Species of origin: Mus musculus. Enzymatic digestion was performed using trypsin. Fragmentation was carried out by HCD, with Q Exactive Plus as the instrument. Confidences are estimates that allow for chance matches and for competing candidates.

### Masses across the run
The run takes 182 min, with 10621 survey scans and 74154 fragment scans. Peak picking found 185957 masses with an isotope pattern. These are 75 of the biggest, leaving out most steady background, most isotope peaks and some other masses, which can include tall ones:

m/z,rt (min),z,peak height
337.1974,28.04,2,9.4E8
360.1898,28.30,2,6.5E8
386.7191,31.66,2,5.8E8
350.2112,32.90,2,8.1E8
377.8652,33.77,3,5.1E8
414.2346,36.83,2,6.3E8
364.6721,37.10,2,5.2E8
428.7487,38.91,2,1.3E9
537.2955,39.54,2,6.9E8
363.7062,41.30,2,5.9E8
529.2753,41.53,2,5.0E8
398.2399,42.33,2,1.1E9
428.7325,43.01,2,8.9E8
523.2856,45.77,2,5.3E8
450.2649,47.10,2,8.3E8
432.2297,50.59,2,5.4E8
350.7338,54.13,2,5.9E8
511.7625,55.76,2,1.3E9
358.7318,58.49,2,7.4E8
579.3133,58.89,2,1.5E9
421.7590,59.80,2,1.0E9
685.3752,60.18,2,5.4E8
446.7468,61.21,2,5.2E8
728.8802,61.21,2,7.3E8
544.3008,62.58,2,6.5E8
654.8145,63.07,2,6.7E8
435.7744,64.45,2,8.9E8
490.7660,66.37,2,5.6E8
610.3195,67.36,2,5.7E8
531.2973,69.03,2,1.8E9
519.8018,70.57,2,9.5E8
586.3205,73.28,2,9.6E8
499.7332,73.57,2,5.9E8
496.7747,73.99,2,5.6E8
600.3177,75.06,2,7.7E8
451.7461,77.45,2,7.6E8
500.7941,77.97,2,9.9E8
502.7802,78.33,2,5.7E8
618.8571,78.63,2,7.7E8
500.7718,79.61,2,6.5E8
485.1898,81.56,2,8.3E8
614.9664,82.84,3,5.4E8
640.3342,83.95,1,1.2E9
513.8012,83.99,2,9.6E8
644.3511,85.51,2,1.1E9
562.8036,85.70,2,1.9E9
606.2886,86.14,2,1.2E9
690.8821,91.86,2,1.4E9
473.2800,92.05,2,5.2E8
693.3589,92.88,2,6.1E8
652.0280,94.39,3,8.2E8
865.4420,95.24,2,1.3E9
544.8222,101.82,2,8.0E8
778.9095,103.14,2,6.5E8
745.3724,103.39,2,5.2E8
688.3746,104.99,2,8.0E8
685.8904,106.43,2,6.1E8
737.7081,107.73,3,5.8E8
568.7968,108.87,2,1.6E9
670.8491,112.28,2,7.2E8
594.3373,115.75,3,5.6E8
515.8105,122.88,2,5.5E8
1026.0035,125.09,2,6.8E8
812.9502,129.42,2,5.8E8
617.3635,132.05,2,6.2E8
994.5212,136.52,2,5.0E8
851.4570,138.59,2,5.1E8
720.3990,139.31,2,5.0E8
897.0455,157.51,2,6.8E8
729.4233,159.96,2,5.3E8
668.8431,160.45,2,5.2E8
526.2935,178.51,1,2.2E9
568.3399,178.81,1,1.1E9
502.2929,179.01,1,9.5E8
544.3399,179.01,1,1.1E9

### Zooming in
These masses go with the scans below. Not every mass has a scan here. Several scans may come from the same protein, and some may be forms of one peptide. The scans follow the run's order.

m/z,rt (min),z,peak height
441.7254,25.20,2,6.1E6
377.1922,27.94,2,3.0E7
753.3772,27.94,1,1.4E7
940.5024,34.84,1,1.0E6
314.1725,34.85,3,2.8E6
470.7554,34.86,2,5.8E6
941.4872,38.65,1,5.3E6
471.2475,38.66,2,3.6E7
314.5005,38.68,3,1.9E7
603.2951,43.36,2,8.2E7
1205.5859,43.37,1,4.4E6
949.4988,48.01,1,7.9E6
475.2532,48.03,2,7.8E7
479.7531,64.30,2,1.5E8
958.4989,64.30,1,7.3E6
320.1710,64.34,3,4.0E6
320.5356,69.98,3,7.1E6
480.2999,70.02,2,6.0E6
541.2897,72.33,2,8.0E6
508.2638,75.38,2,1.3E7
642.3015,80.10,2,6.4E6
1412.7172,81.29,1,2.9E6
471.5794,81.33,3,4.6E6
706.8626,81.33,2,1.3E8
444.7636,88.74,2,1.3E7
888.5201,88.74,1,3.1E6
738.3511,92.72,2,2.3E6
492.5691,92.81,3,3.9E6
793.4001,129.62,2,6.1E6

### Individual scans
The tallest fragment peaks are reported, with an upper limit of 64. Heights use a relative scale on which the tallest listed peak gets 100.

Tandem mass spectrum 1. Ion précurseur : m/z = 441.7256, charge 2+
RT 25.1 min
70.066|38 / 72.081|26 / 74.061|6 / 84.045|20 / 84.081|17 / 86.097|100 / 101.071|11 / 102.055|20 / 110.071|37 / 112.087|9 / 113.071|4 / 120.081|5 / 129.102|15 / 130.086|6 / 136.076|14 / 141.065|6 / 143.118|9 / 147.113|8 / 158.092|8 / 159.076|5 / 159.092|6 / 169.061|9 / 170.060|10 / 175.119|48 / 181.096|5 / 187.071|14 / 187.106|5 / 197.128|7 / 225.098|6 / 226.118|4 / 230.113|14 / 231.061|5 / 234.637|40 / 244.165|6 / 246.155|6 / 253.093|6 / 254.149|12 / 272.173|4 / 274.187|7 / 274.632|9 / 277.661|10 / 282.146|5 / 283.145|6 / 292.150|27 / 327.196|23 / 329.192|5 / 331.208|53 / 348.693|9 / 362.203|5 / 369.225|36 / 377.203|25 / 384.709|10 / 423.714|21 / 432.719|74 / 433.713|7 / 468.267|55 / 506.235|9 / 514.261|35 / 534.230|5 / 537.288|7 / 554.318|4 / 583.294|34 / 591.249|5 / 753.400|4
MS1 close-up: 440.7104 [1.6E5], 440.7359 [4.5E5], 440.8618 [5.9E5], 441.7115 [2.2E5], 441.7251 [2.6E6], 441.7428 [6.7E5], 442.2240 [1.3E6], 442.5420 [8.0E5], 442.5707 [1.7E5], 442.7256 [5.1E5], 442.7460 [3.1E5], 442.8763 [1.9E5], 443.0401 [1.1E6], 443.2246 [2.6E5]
Ranking:
1. EGIDHGVR (0.99)
From: Isoform 4 of Mitochondrial adenyl nucleotide antiporter SLC25A25 (Slc25a25, A2ASZ8-4)
Peak annotations:
mz,ion
72.081,V immonium
84.045,E-H2O immonium
86.097,L/I immonium
102.055,a1
110.071,H immonium
112.087,R-NH3 immonium
158.092,y1-NH3
159.076,a2
169.061,b2-H2O
175.119,y1
187.071,b2
225.098,int(DH-CO)
234.637,y4^2+
253.093,int(DH)
274.187,y2
282.146,b3-H2O
283.145,y5-H2O^2+
292.150,y5^2+
331.208,y3
348.693,y6^2+
377.203,y7^2+
432.719,precursor-H2O^2+
468.267,y4
534.230,b5-H2O
583.294,y5
591.249,b6-H2O
753.400,y7

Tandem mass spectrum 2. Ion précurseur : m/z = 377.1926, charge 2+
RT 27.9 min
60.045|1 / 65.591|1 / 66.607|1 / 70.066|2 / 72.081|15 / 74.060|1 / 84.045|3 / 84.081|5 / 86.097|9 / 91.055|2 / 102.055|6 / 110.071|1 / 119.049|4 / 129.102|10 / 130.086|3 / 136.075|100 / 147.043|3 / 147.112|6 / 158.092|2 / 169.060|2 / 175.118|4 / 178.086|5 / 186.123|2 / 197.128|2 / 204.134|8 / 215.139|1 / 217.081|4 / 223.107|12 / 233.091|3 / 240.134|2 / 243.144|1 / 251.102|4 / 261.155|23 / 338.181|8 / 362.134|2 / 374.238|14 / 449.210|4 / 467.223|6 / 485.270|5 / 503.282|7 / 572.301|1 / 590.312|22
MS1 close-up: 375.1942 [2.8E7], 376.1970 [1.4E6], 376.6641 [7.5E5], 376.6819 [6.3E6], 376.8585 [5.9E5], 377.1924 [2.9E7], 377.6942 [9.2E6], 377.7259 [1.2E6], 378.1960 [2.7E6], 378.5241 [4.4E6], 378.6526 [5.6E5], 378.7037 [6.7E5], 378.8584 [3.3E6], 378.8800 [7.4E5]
Ranking:
1. YSELGGK (0.99)
From: Synaptotagmin-1 (Syt1, P46096)
Peak annotations:
mz,ion
60.045,S immonium
84.045,E-H2O immonium
84.081,K-NH3 immonium
86.097,L/I immonium
102.055,E immonium
129.102,y1-H2O
130.086,y1-NH3
136.075,Y immonium
147.112,y1
186.123,y2-H2O
204.134,y2
217.081,int(SE)
223.107,a2
233.091,b2-H2O
243.144,y3-H2O
251.102,b2
261.155,y3
362.134,b3-H2O
374.238,y4
485.270,y5-H2O
503.282,y5
572.301,y6-H2O
590.312,y6

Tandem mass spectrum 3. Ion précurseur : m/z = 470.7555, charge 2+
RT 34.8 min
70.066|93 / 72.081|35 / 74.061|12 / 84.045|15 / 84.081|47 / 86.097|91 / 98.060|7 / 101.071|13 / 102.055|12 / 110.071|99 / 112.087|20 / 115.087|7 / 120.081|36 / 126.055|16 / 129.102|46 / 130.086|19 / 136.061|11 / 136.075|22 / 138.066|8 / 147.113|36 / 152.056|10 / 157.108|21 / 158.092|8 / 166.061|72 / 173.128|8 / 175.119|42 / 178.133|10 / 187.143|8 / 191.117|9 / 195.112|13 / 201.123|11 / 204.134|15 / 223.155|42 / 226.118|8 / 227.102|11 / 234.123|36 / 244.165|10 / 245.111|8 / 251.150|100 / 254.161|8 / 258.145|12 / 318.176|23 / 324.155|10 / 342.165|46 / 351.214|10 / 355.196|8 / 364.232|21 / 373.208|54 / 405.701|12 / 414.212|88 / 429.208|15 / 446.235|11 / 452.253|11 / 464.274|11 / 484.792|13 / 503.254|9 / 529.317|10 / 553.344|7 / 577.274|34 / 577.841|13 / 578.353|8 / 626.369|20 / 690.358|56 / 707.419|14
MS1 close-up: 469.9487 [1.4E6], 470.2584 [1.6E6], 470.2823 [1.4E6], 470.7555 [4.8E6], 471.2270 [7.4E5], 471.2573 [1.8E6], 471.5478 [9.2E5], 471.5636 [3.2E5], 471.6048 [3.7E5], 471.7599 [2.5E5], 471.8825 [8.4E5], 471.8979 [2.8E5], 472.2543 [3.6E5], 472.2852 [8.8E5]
Ranking:
1. IHLMQNGK (0.99)
From: Synaptotagmin-1 (Syt1, P46096) (or a close relative)
Peak annotations:
mz,ion
84.045,Q-NH3 immonium
84.081,K-NH3 immonium
86.097,L/I immonium
101.071,Q immonium
110.071,H immonium
129.102,y1-H2O
130.086,y1-NH3
147.113,y1
204.134,y2
223.155,a2
251.150,b2
318.176,y3
364.232,b3
405.701,y7-NH3^2+
414.212,y7^2+
429.208,y4-NH3
446.235,y4
577.274,y5
690.358,y6

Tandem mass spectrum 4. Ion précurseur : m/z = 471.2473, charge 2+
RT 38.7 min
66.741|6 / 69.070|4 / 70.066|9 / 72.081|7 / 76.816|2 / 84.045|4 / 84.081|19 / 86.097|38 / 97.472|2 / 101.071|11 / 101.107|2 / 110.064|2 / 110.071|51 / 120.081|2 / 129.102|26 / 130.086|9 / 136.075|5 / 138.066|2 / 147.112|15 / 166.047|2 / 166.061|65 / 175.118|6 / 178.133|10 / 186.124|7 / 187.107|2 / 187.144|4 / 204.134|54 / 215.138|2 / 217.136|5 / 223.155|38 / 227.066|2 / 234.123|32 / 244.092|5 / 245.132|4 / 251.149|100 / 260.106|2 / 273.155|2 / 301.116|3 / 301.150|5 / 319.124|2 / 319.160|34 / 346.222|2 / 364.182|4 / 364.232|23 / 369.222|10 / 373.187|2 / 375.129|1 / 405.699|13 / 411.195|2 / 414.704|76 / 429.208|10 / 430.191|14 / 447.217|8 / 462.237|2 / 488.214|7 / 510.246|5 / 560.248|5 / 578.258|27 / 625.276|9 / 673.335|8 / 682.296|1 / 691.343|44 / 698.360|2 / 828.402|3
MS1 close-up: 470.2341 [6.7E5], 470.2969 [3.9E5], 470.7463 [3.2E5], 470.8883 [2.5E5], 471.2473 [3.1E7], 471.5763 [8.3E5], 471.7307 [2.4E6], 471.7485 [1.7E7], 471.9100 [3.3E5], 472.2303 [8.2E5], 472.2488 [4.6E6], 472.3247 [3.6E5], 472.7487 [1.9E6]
Compared with scan 3, the neutral mass is about 0.98 Da heavier. The peaks in common include scan 3's b2, b3, y1 and y2. Shifted by that mass, divided by the ion's charge: scan 3's y3 to 319.160, y4 to 447.217, y5 to 578.258, y6 to 691.343, y7^2+ to 414.704.
Ranking:
1. IHLMQN(+0.98)GK (0.99)
From: Synaptotagmin-1 (Syt1, P46096) (or a close relative)
Peak annotations:
mz,ion
84.045,Q-NH3 immonium
84.081,K-NH3 immonium
86.097,L/I immonium
101.071,Q immonium
101.107,K immonium
110.071,H immonium
129.102,y1-H2O
130.086,y1-NH3
147.112,y1
186.124,y2-H2O
187.107,y2-NH3
204.134,y2
217.136,int(LM-CO)
223.155,a2
244.092,int(QN(+0.98))
245.132,int(LM)
251.149,b2
260.106,int(MQ)
301.116,int(QN(+0.98)G)
301.150,y3-H2O
319.160,y3
346.222,b3-H2O
364.232,b3
373.187,int(LMQ)
375.129,int(MQN(+0.98))
414.704,y7^2+
429.208,y4-H2O
430.191,y4-NH3
447.217,y4
462.237,precursor-H2O^2+
488.214,int(LMQN(+0.98))
510.246,int(HLMQ)
578.258,y5
691.343,y6
828.402,y7

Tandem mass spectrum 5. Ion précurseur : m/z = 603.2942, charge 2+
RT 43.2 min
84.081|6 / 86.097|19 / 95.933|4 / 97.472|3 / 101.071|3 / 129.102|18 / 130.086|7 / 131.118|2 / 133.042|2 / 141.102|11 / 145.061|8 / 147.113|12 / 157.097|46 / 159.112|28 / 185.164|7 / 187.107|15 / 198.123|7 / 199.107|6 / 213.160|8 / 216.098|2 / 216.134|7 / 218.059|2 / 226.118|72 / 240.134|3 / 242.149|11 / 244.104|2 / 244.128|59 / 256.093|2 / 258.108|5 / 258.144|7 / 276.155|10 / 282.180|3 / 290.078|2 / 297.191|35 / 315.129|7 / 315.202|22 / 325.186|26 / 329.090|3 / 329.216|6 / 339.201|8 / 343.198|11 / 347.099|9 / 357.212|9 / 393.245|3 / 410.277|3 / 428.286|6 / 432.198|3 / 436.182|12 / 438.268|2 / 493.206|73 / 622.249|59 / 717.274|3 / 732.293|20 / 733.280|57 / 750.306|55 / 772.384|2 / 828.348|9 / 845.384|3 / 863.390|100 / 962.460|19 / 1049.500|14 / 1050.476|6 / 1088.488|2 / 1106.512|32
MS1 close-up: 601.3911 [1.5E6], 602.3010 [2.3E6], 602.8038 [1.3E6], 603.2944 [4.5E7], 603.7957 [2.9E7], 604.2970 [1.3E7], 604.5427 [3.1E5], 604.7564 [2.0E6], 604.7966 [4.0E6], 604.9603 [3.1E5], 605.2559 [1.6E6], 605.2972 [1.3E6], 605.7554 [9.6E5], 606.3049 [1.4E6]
Ranking:
1. VGSVLQEGC(+57.02)EK (0.99)
From: Succinate dehydrogenase [ubiquinone] flavoprotein subunit, mitochondrial (Sdha, Q8K2B3)
Peak annotations:
mz,ion
84.081,K-NH3 immonium
86.097,L/I immonium
101.071,Q immonium
129.102,a2
130.086,y1-NH3
133.042,C(cam) immonium
145.061,int(GS)
147.113,y1
157.097,b2
159.112,int(SV-CO)
185.164,int(VL-CO)
187.107,int(SV)
213.160,int(VL)
216.134,a3
218.059,int(GC(+57.02))
226.118,b3-H2O
242.149,int(LQ)
244.128,b3
258.108,int(QE)
258.144,y2-H2O
276.155,y2
290.078,int(C(+57.02)E)
315.129,int(QEG)
315.202,a4
325.186,b4-H2O
329.090,int(EGC(+57.02)-H2O)
343.198,b4
347.099,int(EGC(+57.02))
357.212,int(GSVL)
432.198,y7^2+
436.182,y3
438.268,b5-H2O
493.206,y4
622.249,y5
732.293,y6-H2O
733.280,y6-NH3
750.306,y6
845.384,y7-H2O
863.390,y7
962.460,y8
1106.512,y10

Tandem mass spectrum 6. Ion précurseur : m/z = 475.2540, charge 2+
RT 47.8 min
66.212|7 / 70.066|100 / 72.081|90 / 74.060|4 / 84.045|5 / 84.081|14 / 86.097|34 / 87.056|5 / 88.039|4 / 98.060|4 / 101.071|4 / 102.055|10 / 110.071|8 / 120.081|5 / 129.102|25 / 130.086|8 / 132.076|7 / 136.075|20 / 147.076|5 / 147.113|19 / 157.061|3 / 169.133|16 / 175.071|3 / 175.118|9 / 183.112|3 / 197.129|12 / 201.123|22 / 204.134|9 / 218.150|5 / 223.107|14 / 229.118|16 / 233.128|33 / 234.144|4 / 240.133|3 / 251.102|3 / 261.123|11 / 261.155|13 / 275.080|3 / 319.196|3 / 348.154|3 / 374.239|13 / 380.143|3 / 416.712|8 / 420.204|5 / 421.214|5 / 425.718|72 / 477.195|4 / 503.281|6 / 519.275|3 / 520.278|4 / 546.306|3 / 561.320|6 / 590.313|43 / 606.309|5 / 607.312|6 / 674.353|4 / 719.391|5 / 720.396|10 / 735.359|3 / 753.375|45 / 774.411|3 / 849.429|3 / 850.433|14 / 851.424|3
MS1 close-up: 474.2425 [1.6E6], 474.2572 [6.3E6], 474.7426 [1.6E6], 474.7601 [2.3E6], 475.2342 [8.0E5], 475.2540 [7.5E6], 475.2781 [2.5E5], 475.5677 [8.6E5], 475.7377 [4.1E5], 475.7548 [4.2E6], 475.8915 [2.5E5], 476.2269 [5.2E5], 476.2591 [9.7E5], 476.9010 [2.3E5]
Relative to scan 2, the neutral mass is about 196.12 Da heavier. Shared peaks include scan 2's y1, y2, y3, y4, y5 and y6.
Ranking:
1. VPYSELGGK (0.99)
From: Synaptotagmin-1 (Syt1, P46096)
Peak annotations:
mz,ion
70.066,P immonium
72.081,V immonium
84.045,E-H2O immonium
84.081,K-NH3 immonium
86.097,L/I immonium
102.055,E immonium
129.102,y1-H2O
130.086,y1-NH3
136.075,Y immonium
147.113,y1
169.133,a2
197.129,b2
204.134,y2
223.107,int(YS-CO)
233.128,int(PY-CO)
251.102,int(YS)
261.123,int(PY)
261.155,y3
348.154,int(PYS)
374.239,y4
380.143,int(YSE)
416.712,y8-H2O^2+
425.718,y8^2+
477.195,int(PYSE)
503.281,y5
590.313,y6
735.359,y7-H2O
753.375,y7
850.433,y8

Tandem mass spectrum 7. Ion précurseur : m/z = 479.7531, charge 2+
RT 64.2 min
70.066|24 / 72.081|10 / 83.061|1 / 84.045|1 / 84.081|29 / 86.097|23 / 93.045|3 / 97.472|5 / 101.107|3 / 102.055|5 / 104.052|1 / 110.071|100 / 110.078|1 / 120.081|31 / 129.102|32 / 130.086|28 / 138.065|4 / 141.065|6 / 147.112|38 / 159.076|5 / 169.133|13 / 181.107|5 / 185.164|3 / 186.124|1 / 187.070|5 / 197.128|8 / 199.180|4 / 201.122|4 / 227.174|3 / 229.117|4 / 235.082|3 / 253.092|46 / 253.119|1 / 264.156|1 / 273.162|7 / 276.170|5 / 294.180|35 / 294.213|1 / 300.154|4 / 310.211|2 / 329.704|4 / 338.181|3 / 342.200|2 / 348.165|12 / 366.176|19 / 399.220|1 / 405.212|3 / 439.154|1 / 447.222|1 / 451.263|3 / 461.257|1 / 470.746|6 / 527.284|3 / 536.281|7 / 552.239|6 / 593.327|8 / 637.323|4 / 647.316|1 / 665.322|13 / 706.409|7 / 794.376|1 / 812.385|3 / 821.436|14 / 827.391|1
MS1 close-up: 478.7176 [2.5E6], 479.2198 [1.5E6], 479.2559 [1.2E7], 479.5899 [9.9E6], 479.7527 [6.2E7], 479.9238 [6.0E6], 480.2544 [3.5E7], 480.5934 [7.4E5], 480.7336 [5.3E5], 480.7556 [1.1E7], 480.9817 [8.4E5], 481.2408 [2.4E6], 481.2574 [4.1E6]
Ranking:
1. HDIIGEFK (0.99)
From: Synaptotagmin-1 (Syt1, P46096)
Peak annotations:
mz,ion
84.045,E-H2O immonium
84.081,K-NH3 immonium
86.097,L/I immonium
101.107,K immonium
102.055,E immonium
110.071,H immonium
120.081,F immonium
129.102,y1-H2O
130.086,y1-NH3
147.112,y1
159.076,int(GE-CO)
187.070,int(GE)
199.180,int(II-CO)
201.122,int(DI-CO)
227.174,int(II)
229.117,int(DI)
235.082,b2-H2O
253.092,b2
276.170,y2-H2O
294.180,y2
300.154,int(IGE)
338.181,a3
342.200,int(DII)
348.165,b3-H2O
366.176,b3
399.220,int(DIIG)
405.212,y3-H2O
447.222,int(IGEF)
470.746,precursor-H2O^2+
536.281,b5
593.327,y5
637.323,a6
647.316,b6-H2O
665.322,b6
706.409,y6
794.376,b7-H2O
812.385,b7
821.436,y7

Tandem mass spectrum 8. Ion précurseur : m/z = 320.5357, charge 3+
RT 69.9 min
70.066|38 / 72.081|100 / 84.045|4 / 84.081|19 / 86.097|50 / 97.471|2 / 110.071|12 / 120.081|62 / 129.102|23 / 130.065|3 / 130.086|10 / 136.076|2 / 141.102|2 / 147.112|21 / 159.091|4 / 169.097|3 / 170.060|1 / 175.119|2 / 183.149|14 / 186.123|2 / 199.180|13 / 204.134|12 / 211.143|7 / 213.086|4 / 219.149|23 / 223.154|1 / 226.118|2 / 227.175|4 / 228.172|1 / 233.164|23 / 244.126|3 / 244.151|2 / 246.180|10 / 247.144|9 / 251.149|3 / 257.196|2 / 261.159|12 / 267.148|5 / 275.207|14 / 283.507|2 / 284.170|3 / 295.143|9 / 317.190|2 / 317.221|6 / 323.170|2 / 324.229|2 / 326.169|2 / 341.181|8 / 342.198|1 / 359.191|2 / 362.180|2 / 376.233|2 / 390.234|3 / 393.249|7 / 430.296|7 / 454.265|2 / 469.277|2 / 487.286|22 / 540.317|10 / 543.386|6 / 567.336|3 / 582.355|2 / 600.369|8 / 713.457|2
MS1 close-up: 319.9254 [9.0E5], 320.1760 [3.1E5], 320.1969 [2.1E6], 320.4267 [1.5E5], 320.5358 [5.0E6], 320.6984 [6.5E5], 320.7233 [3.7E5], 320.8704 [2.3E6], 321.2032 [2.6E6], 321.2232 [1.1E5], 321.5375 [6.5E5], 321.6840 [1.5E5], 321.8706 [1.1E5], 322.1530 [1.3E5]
Ranking:
1. VFLLPDKK (0.99)
From: Synaptotagmin-1 (Syt1, P46096) (or a close relative)
Peak annotations:
mz,ion
70.066,P immonium
72.081,V immonium
84.081,K-NH3 immonium
86.097,L/I immonium
120.081,F immonium
129.102,y1-H2O
130.086,y1-NH3
147.112,y1
183.149,int(LP-CO)
199.180,int(LL-CO)
211.143,int(LP)
213.086,int(PD)
219.149,a2
227.175,int(LL)
233.164,int(FL-CO)
247.144,b2
257.196,y2-H2O
261.159,int(FL)
275.207,y2
324.229,int(LLP)
326.169,int(LPD)
341.181,int(PDK)
390.234,y3
454.265,int(LPDK)
469.277,y4-H2O
487.286,y4
582.355,y5-H2O
600.369,y5
713.457,y6

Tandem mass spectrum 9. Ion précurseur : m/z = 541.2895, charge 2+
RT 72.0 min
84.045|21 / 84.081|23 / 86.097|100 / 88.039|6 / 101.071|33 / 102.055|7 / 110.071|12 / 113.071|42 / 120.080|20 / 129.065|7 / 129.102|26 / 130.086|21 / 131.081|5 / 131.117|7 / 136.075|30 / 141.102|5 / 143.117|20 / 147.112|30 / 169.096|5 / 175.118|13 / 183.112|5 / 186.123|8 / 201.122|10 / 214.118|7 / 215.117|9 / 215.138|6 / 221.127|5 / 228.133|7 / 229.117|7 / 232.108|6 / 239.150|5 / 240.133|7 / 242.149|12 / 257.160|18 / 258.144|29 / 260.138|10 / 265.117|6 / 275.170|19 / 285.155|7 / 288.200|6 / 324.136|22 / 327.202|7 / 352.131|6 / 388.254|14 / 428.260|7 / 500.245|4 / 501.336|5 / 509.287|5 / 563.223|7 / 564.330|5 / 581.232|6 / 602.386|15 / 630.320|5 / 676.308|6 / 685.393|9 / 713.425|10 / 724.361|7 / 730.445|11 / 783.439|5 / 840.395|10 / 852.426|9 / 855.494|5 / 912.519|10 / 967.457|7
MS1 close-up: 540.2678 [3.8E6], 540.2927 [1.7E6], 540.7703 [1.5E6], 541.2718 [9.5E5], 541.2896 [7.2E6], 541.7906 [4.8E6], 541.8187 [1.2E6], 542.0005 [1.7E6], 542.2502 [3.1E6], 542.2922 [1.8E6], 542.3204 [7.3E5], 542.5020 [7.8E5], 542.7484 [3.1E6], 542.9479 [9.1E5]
Ranking:
1. (+57.02)-M(+15.99)FQTLIQK (0.70)
From: ATP synthase F(0) complex subunit j, mitochondrial (Atp5mj, P56379), if the peptide is right
Peak annotations:
mz,ion
84.045,Q-NH3 immonium
84.081,K-NH3 immonium
86.097,L/I immonium
101.071,Q immonium
120.080,F immonium
129.102,y1-H2O
130.086,y1-NH3
147.112,y1
257.160,y2-H2O
258.144,y2-NH3
275.170,y2
324.136,a2
352.131,b2
388.254,y3
501.336,y4
509.287,precursor-CH4SO^2+
563.223,b4-H2O
581.232,b4
602.386,y5
630.320,b5-CH4SO
676.308,b5-H2O
713.425,y6-NH3
730.445,y6

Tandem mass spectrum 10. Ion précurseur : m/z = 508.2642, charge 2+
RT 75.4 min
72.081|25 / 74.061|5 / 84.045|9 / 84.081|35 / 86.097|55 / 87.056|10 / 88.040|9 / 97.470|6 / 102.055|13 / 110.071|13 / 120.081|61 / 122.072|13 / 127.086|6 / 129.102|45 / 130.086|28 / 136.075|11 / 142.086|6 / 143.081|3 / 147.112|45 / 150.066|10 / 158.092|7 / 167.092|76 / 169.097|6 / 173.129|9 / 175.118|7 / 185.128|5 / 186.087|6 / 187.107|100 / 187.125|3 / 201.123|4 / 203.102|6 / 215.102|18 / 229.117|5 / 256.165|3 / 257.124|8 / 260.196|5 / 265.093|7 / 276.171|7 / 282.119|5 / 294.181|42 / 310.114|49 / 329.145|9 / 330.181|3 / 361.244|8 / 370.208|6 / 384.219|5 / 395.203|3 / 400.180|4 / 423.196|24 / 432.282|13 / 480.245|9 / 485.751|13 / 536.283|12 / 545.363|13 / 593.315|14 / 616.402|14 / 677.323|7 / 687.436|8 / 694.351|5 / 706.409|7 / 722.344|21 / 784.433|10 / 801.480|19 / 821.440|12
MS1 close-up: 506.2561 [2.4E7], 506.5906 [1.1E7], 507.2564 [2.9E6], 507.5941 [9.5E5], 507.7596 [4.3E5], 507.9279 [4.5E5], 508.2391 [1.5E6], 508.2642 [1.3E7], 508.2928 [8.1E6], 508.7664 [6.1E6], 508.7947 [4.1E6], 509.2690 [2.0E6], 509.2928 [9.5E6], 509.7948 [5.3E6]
Ranking:
1. (+57.02)-HDIIGEFK (0.45)
2. H(+57.02)DIIGEFK (0.45)
From: Synaptotagmin-1 (Syt1, P46096)
Peak annotations, taking the likeliest candidate:
mz,ion
84.045,E-H2O immonium
84.081,K-NH3 immonium
86.097,L/I immonium
88.040,D immonium
102.055,E immonium
110.071,H immonium
120.081,F immonium
129.102,y1-H2O
130.086,y1-NH3
147.112,y1
167.092,a1
201.123,int(DI-CO)
229.117,int(DI)
276.171,y2-H2O
282.119,a2
294.181,y2
310.114,b2
395.203,a3
423.196,b3
480.245,y4
536.283,b4
694.351,a6
706.409,y6
722.344,b6
821.440,y7

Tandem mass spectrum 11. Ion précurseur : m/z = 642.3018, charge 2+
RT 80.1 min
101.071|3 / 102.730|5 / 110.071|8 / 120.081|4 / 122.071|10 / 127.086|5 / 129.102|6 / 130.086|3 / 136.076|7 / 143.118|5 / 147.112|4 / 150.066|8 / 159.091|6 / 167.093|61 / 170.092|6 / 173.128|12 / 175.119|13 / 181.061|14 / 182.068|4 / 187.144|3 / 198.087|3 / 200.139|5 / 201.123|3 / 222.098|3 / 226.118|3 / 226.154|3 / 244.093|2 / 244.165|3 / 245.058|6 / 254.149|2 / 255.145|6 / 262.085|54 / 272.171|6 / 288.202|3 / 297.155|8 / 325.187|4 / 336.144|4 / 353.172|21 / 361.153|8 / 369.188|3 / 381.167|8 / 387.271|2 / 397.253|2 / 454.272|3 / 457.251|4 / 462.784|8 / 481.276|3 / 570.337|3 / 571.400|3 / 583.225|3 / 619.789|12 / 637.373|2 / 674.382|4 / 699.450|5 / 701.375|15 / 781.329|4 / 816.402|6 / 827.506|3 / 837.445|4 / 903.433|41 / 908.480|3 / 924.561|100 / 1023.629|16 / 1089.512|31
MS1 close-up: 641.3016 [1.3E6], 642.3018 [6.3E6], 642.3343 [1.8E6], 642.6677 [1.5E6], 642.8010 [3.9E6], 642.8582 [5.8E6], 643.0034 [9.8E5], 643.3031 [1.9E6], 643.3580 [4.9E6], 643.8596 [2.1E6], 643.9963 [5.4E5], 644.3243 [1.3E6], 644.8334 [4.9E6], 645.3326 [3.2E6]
Ranking:
1. (+57.02)-HWSDMLANPR (0.45)
2. H(+57.02)WSDMLANPR (0.45)
From: Synaptotagmin-1 (Syt1, P46096) (or a close relative)
Peak annotations, taking the likeliest candidate:
mz,ion
110.071,H immonium
159.091,W immonium
167.093,a1
175.119,y1
255.145,y2-NH3
272.171,y2
353.172,a2
369.188,y3-NH3
381.167,b2
457.251,y4
570.337,y5
583.225,b4
701.375,y6
816.402,y7
903.433,y8
1089.512,y9

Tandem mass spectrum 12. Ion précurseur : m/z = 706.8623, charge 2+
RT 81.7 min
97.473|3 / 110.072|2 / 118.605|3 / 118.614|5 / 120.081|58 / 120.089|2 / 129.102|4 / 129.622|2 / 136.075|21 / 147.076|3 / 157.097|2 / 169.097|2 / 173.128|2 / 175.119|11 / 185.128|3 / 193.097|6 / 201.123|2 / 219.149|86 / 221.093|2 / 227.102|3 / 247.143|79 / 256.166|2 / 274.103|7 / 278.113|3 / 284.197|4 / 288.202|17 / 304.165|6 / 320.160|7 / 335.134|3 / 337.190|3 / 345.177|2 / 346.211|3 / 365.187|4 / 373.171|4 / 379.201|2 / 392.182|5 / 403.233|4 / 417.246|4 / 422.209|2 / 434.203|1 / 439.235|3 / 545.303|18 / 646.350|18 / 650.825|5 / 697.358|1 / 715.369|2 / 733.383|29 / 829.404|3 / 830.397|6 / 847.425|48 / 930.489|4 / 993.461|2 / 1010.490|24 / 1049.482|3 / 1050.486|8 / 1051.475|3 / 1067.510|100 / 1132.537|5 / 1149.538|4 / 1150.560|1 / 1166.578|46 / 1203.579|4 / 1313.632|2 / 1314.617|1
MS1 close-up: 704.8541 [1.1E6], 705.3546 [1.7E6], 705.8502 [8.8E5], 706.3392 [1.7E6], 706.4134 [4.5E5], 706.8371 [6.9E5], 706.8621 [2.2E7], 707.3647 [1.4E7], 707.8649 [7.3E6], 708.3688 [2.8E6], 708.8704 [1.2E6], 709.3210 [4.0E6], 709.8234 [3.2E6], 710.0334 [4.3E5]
Ranking:
1. VFVGYNSTGAELR (0.99)
From: Synaptotagmin-1 (Syt1, P46096)
Peak annotations:
mz,ion
120.081,F immonium
129.102,int(VG-CO)
136.075,Y immonium
157.097,int(VG)
175.119,y1
193.097,int(GY-CO)
219.149,a2
221.093,int(GY)
247.143,b2
278.113,int(YN)
288.202,y2
304.165,int(FVG)
320.160,int(VGY)
335.134,int(GYN)
346.211,b3
403.233,b4
417.246,y3
434.203,int(VGYN)
545.303,y5
646.350,y6
715.369,y7-H2O
733.383,y7
830.397,y8-NH3
847.425,y8
993.461,y9-NH3
1010.490,y9
1050.486,y10-NH3
1067.510,y10
1166.578,y11

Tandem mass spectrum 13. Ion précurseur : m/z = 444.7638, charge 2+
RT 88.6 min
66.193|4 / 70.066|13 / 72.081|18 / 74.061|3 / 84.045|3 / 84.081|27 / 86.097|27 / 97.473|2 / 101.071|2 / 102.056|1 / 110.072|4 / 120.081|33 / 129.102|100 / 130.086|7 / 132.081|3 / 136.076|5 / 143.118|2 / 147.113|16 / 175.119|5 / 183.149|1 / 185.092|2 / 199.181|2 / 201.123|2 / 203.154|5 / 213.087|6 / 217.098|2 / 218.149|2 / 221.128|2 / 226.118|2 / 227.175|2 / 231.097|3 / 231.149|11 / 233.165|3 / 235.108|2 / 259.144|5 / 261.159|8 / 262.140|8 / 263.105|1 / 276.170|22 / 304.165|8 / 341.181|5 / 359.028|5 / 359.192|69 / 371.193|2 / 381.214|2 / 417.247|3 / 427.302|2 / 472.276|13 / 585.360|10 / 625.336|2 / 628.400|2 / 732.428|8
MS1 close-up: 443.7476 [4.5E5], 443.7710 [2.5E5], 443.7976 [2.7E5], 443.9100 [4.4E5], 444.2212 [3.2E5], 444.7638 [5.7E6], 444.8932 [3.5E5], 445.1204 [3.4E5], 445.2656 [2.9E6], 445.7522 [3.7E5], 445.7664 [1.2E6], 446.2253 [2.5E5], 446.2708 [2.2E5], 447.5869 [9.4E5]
Ranking:
1. (+57.02)-VFLLPDK (0.90)
From: Synaptotagmin-1 (Syt1, P46096) (or a close relative)
Peak annotations:
mz,ion
70.066,P immonium
72.081,V immonium
84.081,K-NH3 immonium
86.097,L/I immonium
120.081,F immonium
129.102,a1
130.086,y1-NH3
147.113,y1
185.092,int(PD-CO)
199.181,int(LL-CO)
213.087,int(PD)
227.175,int(LL)
233.165,int(FL-CO)
261.159,int(FL)
262.140,y2
276.170,a2
304.165,b2
341.181,y3-H2O
359.192,y3
417.247,b3
472.276,y4
585.360,y5
732.428,y6

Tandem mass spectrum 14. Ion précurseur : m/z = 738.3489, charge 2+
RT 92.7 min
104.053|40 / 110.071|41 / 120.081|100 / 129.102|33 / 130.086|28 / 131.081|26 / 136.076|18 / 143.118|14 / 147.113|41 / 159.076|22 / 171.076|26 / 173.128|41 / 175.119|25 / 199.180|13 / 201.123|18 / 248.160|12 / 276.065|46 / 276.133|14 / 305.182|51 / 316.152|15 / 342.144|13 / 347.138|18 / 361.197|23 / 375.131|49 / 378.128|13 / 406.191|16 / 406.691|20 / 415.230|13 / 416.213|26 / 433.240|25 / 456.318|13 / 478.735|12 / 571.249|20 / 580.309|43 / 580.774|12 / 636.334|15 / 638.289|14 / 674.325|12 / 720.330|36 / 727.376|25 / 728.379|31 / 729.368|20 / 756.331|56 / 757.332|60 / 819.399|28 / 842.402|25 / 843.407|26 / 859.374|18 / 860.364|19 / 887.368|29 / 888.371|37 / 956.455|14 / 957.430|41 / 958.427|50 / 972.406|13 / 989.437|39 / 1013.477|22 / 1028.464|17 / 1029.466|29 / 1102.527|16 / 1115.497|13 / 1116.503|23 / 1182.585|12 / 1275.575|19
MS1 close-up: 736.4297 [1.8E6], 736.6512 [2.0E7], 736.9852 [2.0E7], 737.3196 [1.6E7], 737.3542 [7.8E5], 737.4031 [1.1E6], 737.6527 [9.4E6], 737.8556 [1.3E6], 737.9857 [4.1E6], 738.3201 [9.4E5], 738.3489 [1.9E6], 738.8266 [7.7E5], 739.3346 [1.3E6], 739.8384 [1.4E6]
Ranking:
1. TVDFGHVTEEWR (0.99)
From: Synaptotagmin-1 (Syt1, P46096)
Peak annotations:
mz,ion
110.071,H immonium
120.081,F immonium
173.128,a2
175.119,y1
201.123,b2
316.152,b3
361.197,y2
478.735,y7^2+
580.774,y9^2+
638.289,y10^2+
720.330,y5
819.399,y6
956.455,y7
1013.477,y8
1115.497,b10
1275.575,y10

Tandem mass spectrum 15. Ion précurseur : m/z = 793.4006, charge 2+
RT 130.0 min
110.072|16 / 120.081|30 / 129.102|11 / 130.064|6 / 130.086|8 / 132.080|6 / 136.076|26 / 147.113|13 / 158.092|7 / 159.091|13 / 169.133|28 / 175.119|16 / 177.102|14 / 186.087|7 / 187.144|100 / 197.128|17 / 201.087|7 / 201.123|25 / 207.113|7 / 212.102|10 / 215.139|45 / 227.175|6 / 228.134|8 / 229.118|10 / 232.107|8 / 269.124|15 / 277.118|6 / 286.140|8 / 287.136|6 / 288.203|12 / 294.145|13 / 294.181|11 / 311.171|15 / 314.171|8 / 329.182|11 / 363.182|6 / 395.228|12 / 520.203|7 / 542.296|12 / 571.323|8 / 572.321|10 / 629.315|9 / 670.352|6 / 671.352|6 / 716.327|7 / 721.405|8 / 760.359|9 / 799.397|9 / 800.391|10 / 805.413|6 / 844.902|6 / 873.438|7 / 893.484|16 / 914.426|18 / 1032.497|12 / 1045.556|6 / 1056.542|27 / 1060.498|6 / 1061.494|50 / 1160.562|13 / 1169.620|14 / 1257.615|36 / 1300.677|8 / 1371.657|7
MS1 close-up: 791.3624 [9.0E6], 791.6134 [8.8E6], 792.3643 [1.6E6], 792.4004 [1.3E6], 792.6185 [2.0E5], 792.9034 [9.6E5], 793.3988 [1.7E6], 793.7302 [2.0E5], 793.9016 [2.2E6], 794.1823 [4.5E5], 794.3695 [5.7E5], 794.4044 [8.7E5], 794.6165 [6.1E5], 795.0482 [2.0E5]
Ranking:
1. TLNPVFN(+0.98)EQFTFK (0.95)
From: Synaptotagmin-1 (Syt1, P46096)
Peak annotations:
mz,ion
120.081,F immonium
129.102,y1-H2O
130.086,y1-NH3
147.113,y1
187.144,a2
197.128,b2-H2O
212.102,int(NP)
215.139,b2
228.134,int(LN)
294.181,y2
311.171,b3-H2O
329.182,b3
395.228,y3
520.203,int(FN(+0.98)EQ)
542.296,y4
629.315,y10^2+
670.352,y5
716.327,int(PVFN(+0.98)EQ)
799.397,y6
914.426,y7
1061.494,y8
1160.562,y9
1257.615,y10
1371.657,y11

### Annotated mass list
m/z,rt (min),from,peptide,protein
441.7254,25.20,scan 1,EGIDHGVR,Slc25a25
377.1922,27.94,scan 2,YSELGGK,Syt1
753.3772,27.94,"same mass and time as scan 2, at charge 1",YSELGGK,Syt1
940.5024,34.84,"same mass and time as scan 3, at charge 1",IHLMQNGK,Syt1 (or a close relative)
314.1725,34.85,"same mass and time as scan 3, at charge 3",IHLMQNGK,Syt1 (or a close relative)
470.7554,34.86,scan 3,IHLMQNGK,Syt1 (or a close relative)
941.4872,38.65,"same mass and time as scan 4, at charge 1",IHLMQN(+0.98)GK,Syt1 (or a close relative)
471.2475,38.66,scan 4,IHLMQN(+0.98)GK,Syt1 (or a close relative)
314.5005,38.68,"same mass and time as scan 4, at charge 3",IHLMQN(+0.98)GK,Syt1 (or a close relative)
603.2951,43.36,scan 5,VGSVLQEGC(+57.02)EK,Sdha
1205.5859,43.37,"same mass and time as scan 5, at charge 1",VGSVLQEGC(+57.02)EK,Sdha
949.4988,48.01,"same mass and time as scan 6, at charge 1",VPYSELGGK,Syt1
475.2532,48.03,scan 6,VPYSELGGK,Syt1
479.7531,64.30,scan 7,HDIIGEFK,Syt1
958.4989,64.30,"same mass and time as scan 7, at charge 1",HDIIGEFK,Syt1
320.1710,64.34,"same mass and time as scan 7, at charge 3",HDIIGEFK,Syt1
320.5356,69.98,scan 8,VFLLPDKK,Syt1 (or a close relative)
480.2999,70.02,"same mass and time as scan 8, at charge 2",VFLLPDKK,Syt1 (or a close relative)
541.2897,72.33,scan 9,(+57.02)-M(+15.99)FQTLIQK (uncertain),"Atp5mj, if the peptide is right"
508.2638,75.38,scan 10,(+57.02)-HDIIGEFK (site uncertain),Syt1
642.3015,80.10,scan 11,(+57.02)-HWSDMLANPR (site uncertain),Syt1 (or a close relative)
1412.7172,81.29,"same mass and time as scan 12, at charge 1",VFVGYNSTGAELR,Syt1
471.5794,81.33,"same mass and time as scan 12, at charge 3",VFVGYNSTGAELR,Syt1
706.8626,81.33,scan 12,VFVGYNSTGAELR,Syt1
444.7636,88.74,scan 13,(+57.02)-VFLLPDK,Syt1 (or a close relative)
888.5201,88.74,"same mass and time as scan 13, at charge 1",(+57.02)-VFLLPDK,Syt1 (or a close relative)
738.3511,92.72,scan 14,TVDFGHVTEEWR,Syt1
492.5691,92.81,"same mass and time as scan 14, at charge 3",TVDFGHVTEEWR,Syt1
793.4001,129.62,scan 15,TLNPVFN(+0.98)EQFTFK,Syt1

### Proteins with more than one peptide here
- Scans 2, 3, 4, 6, 7, 8, 10, 11, 12, 13, 14 and 15: 10 peptides of Synaptotagmin-1 (Syt1, P46096). These scans cover residues 183-190, 201-222, 237-244, 249-260, 314-321 and 376-398 of its 421 residues. 4 of the peptides could also come from a close relative.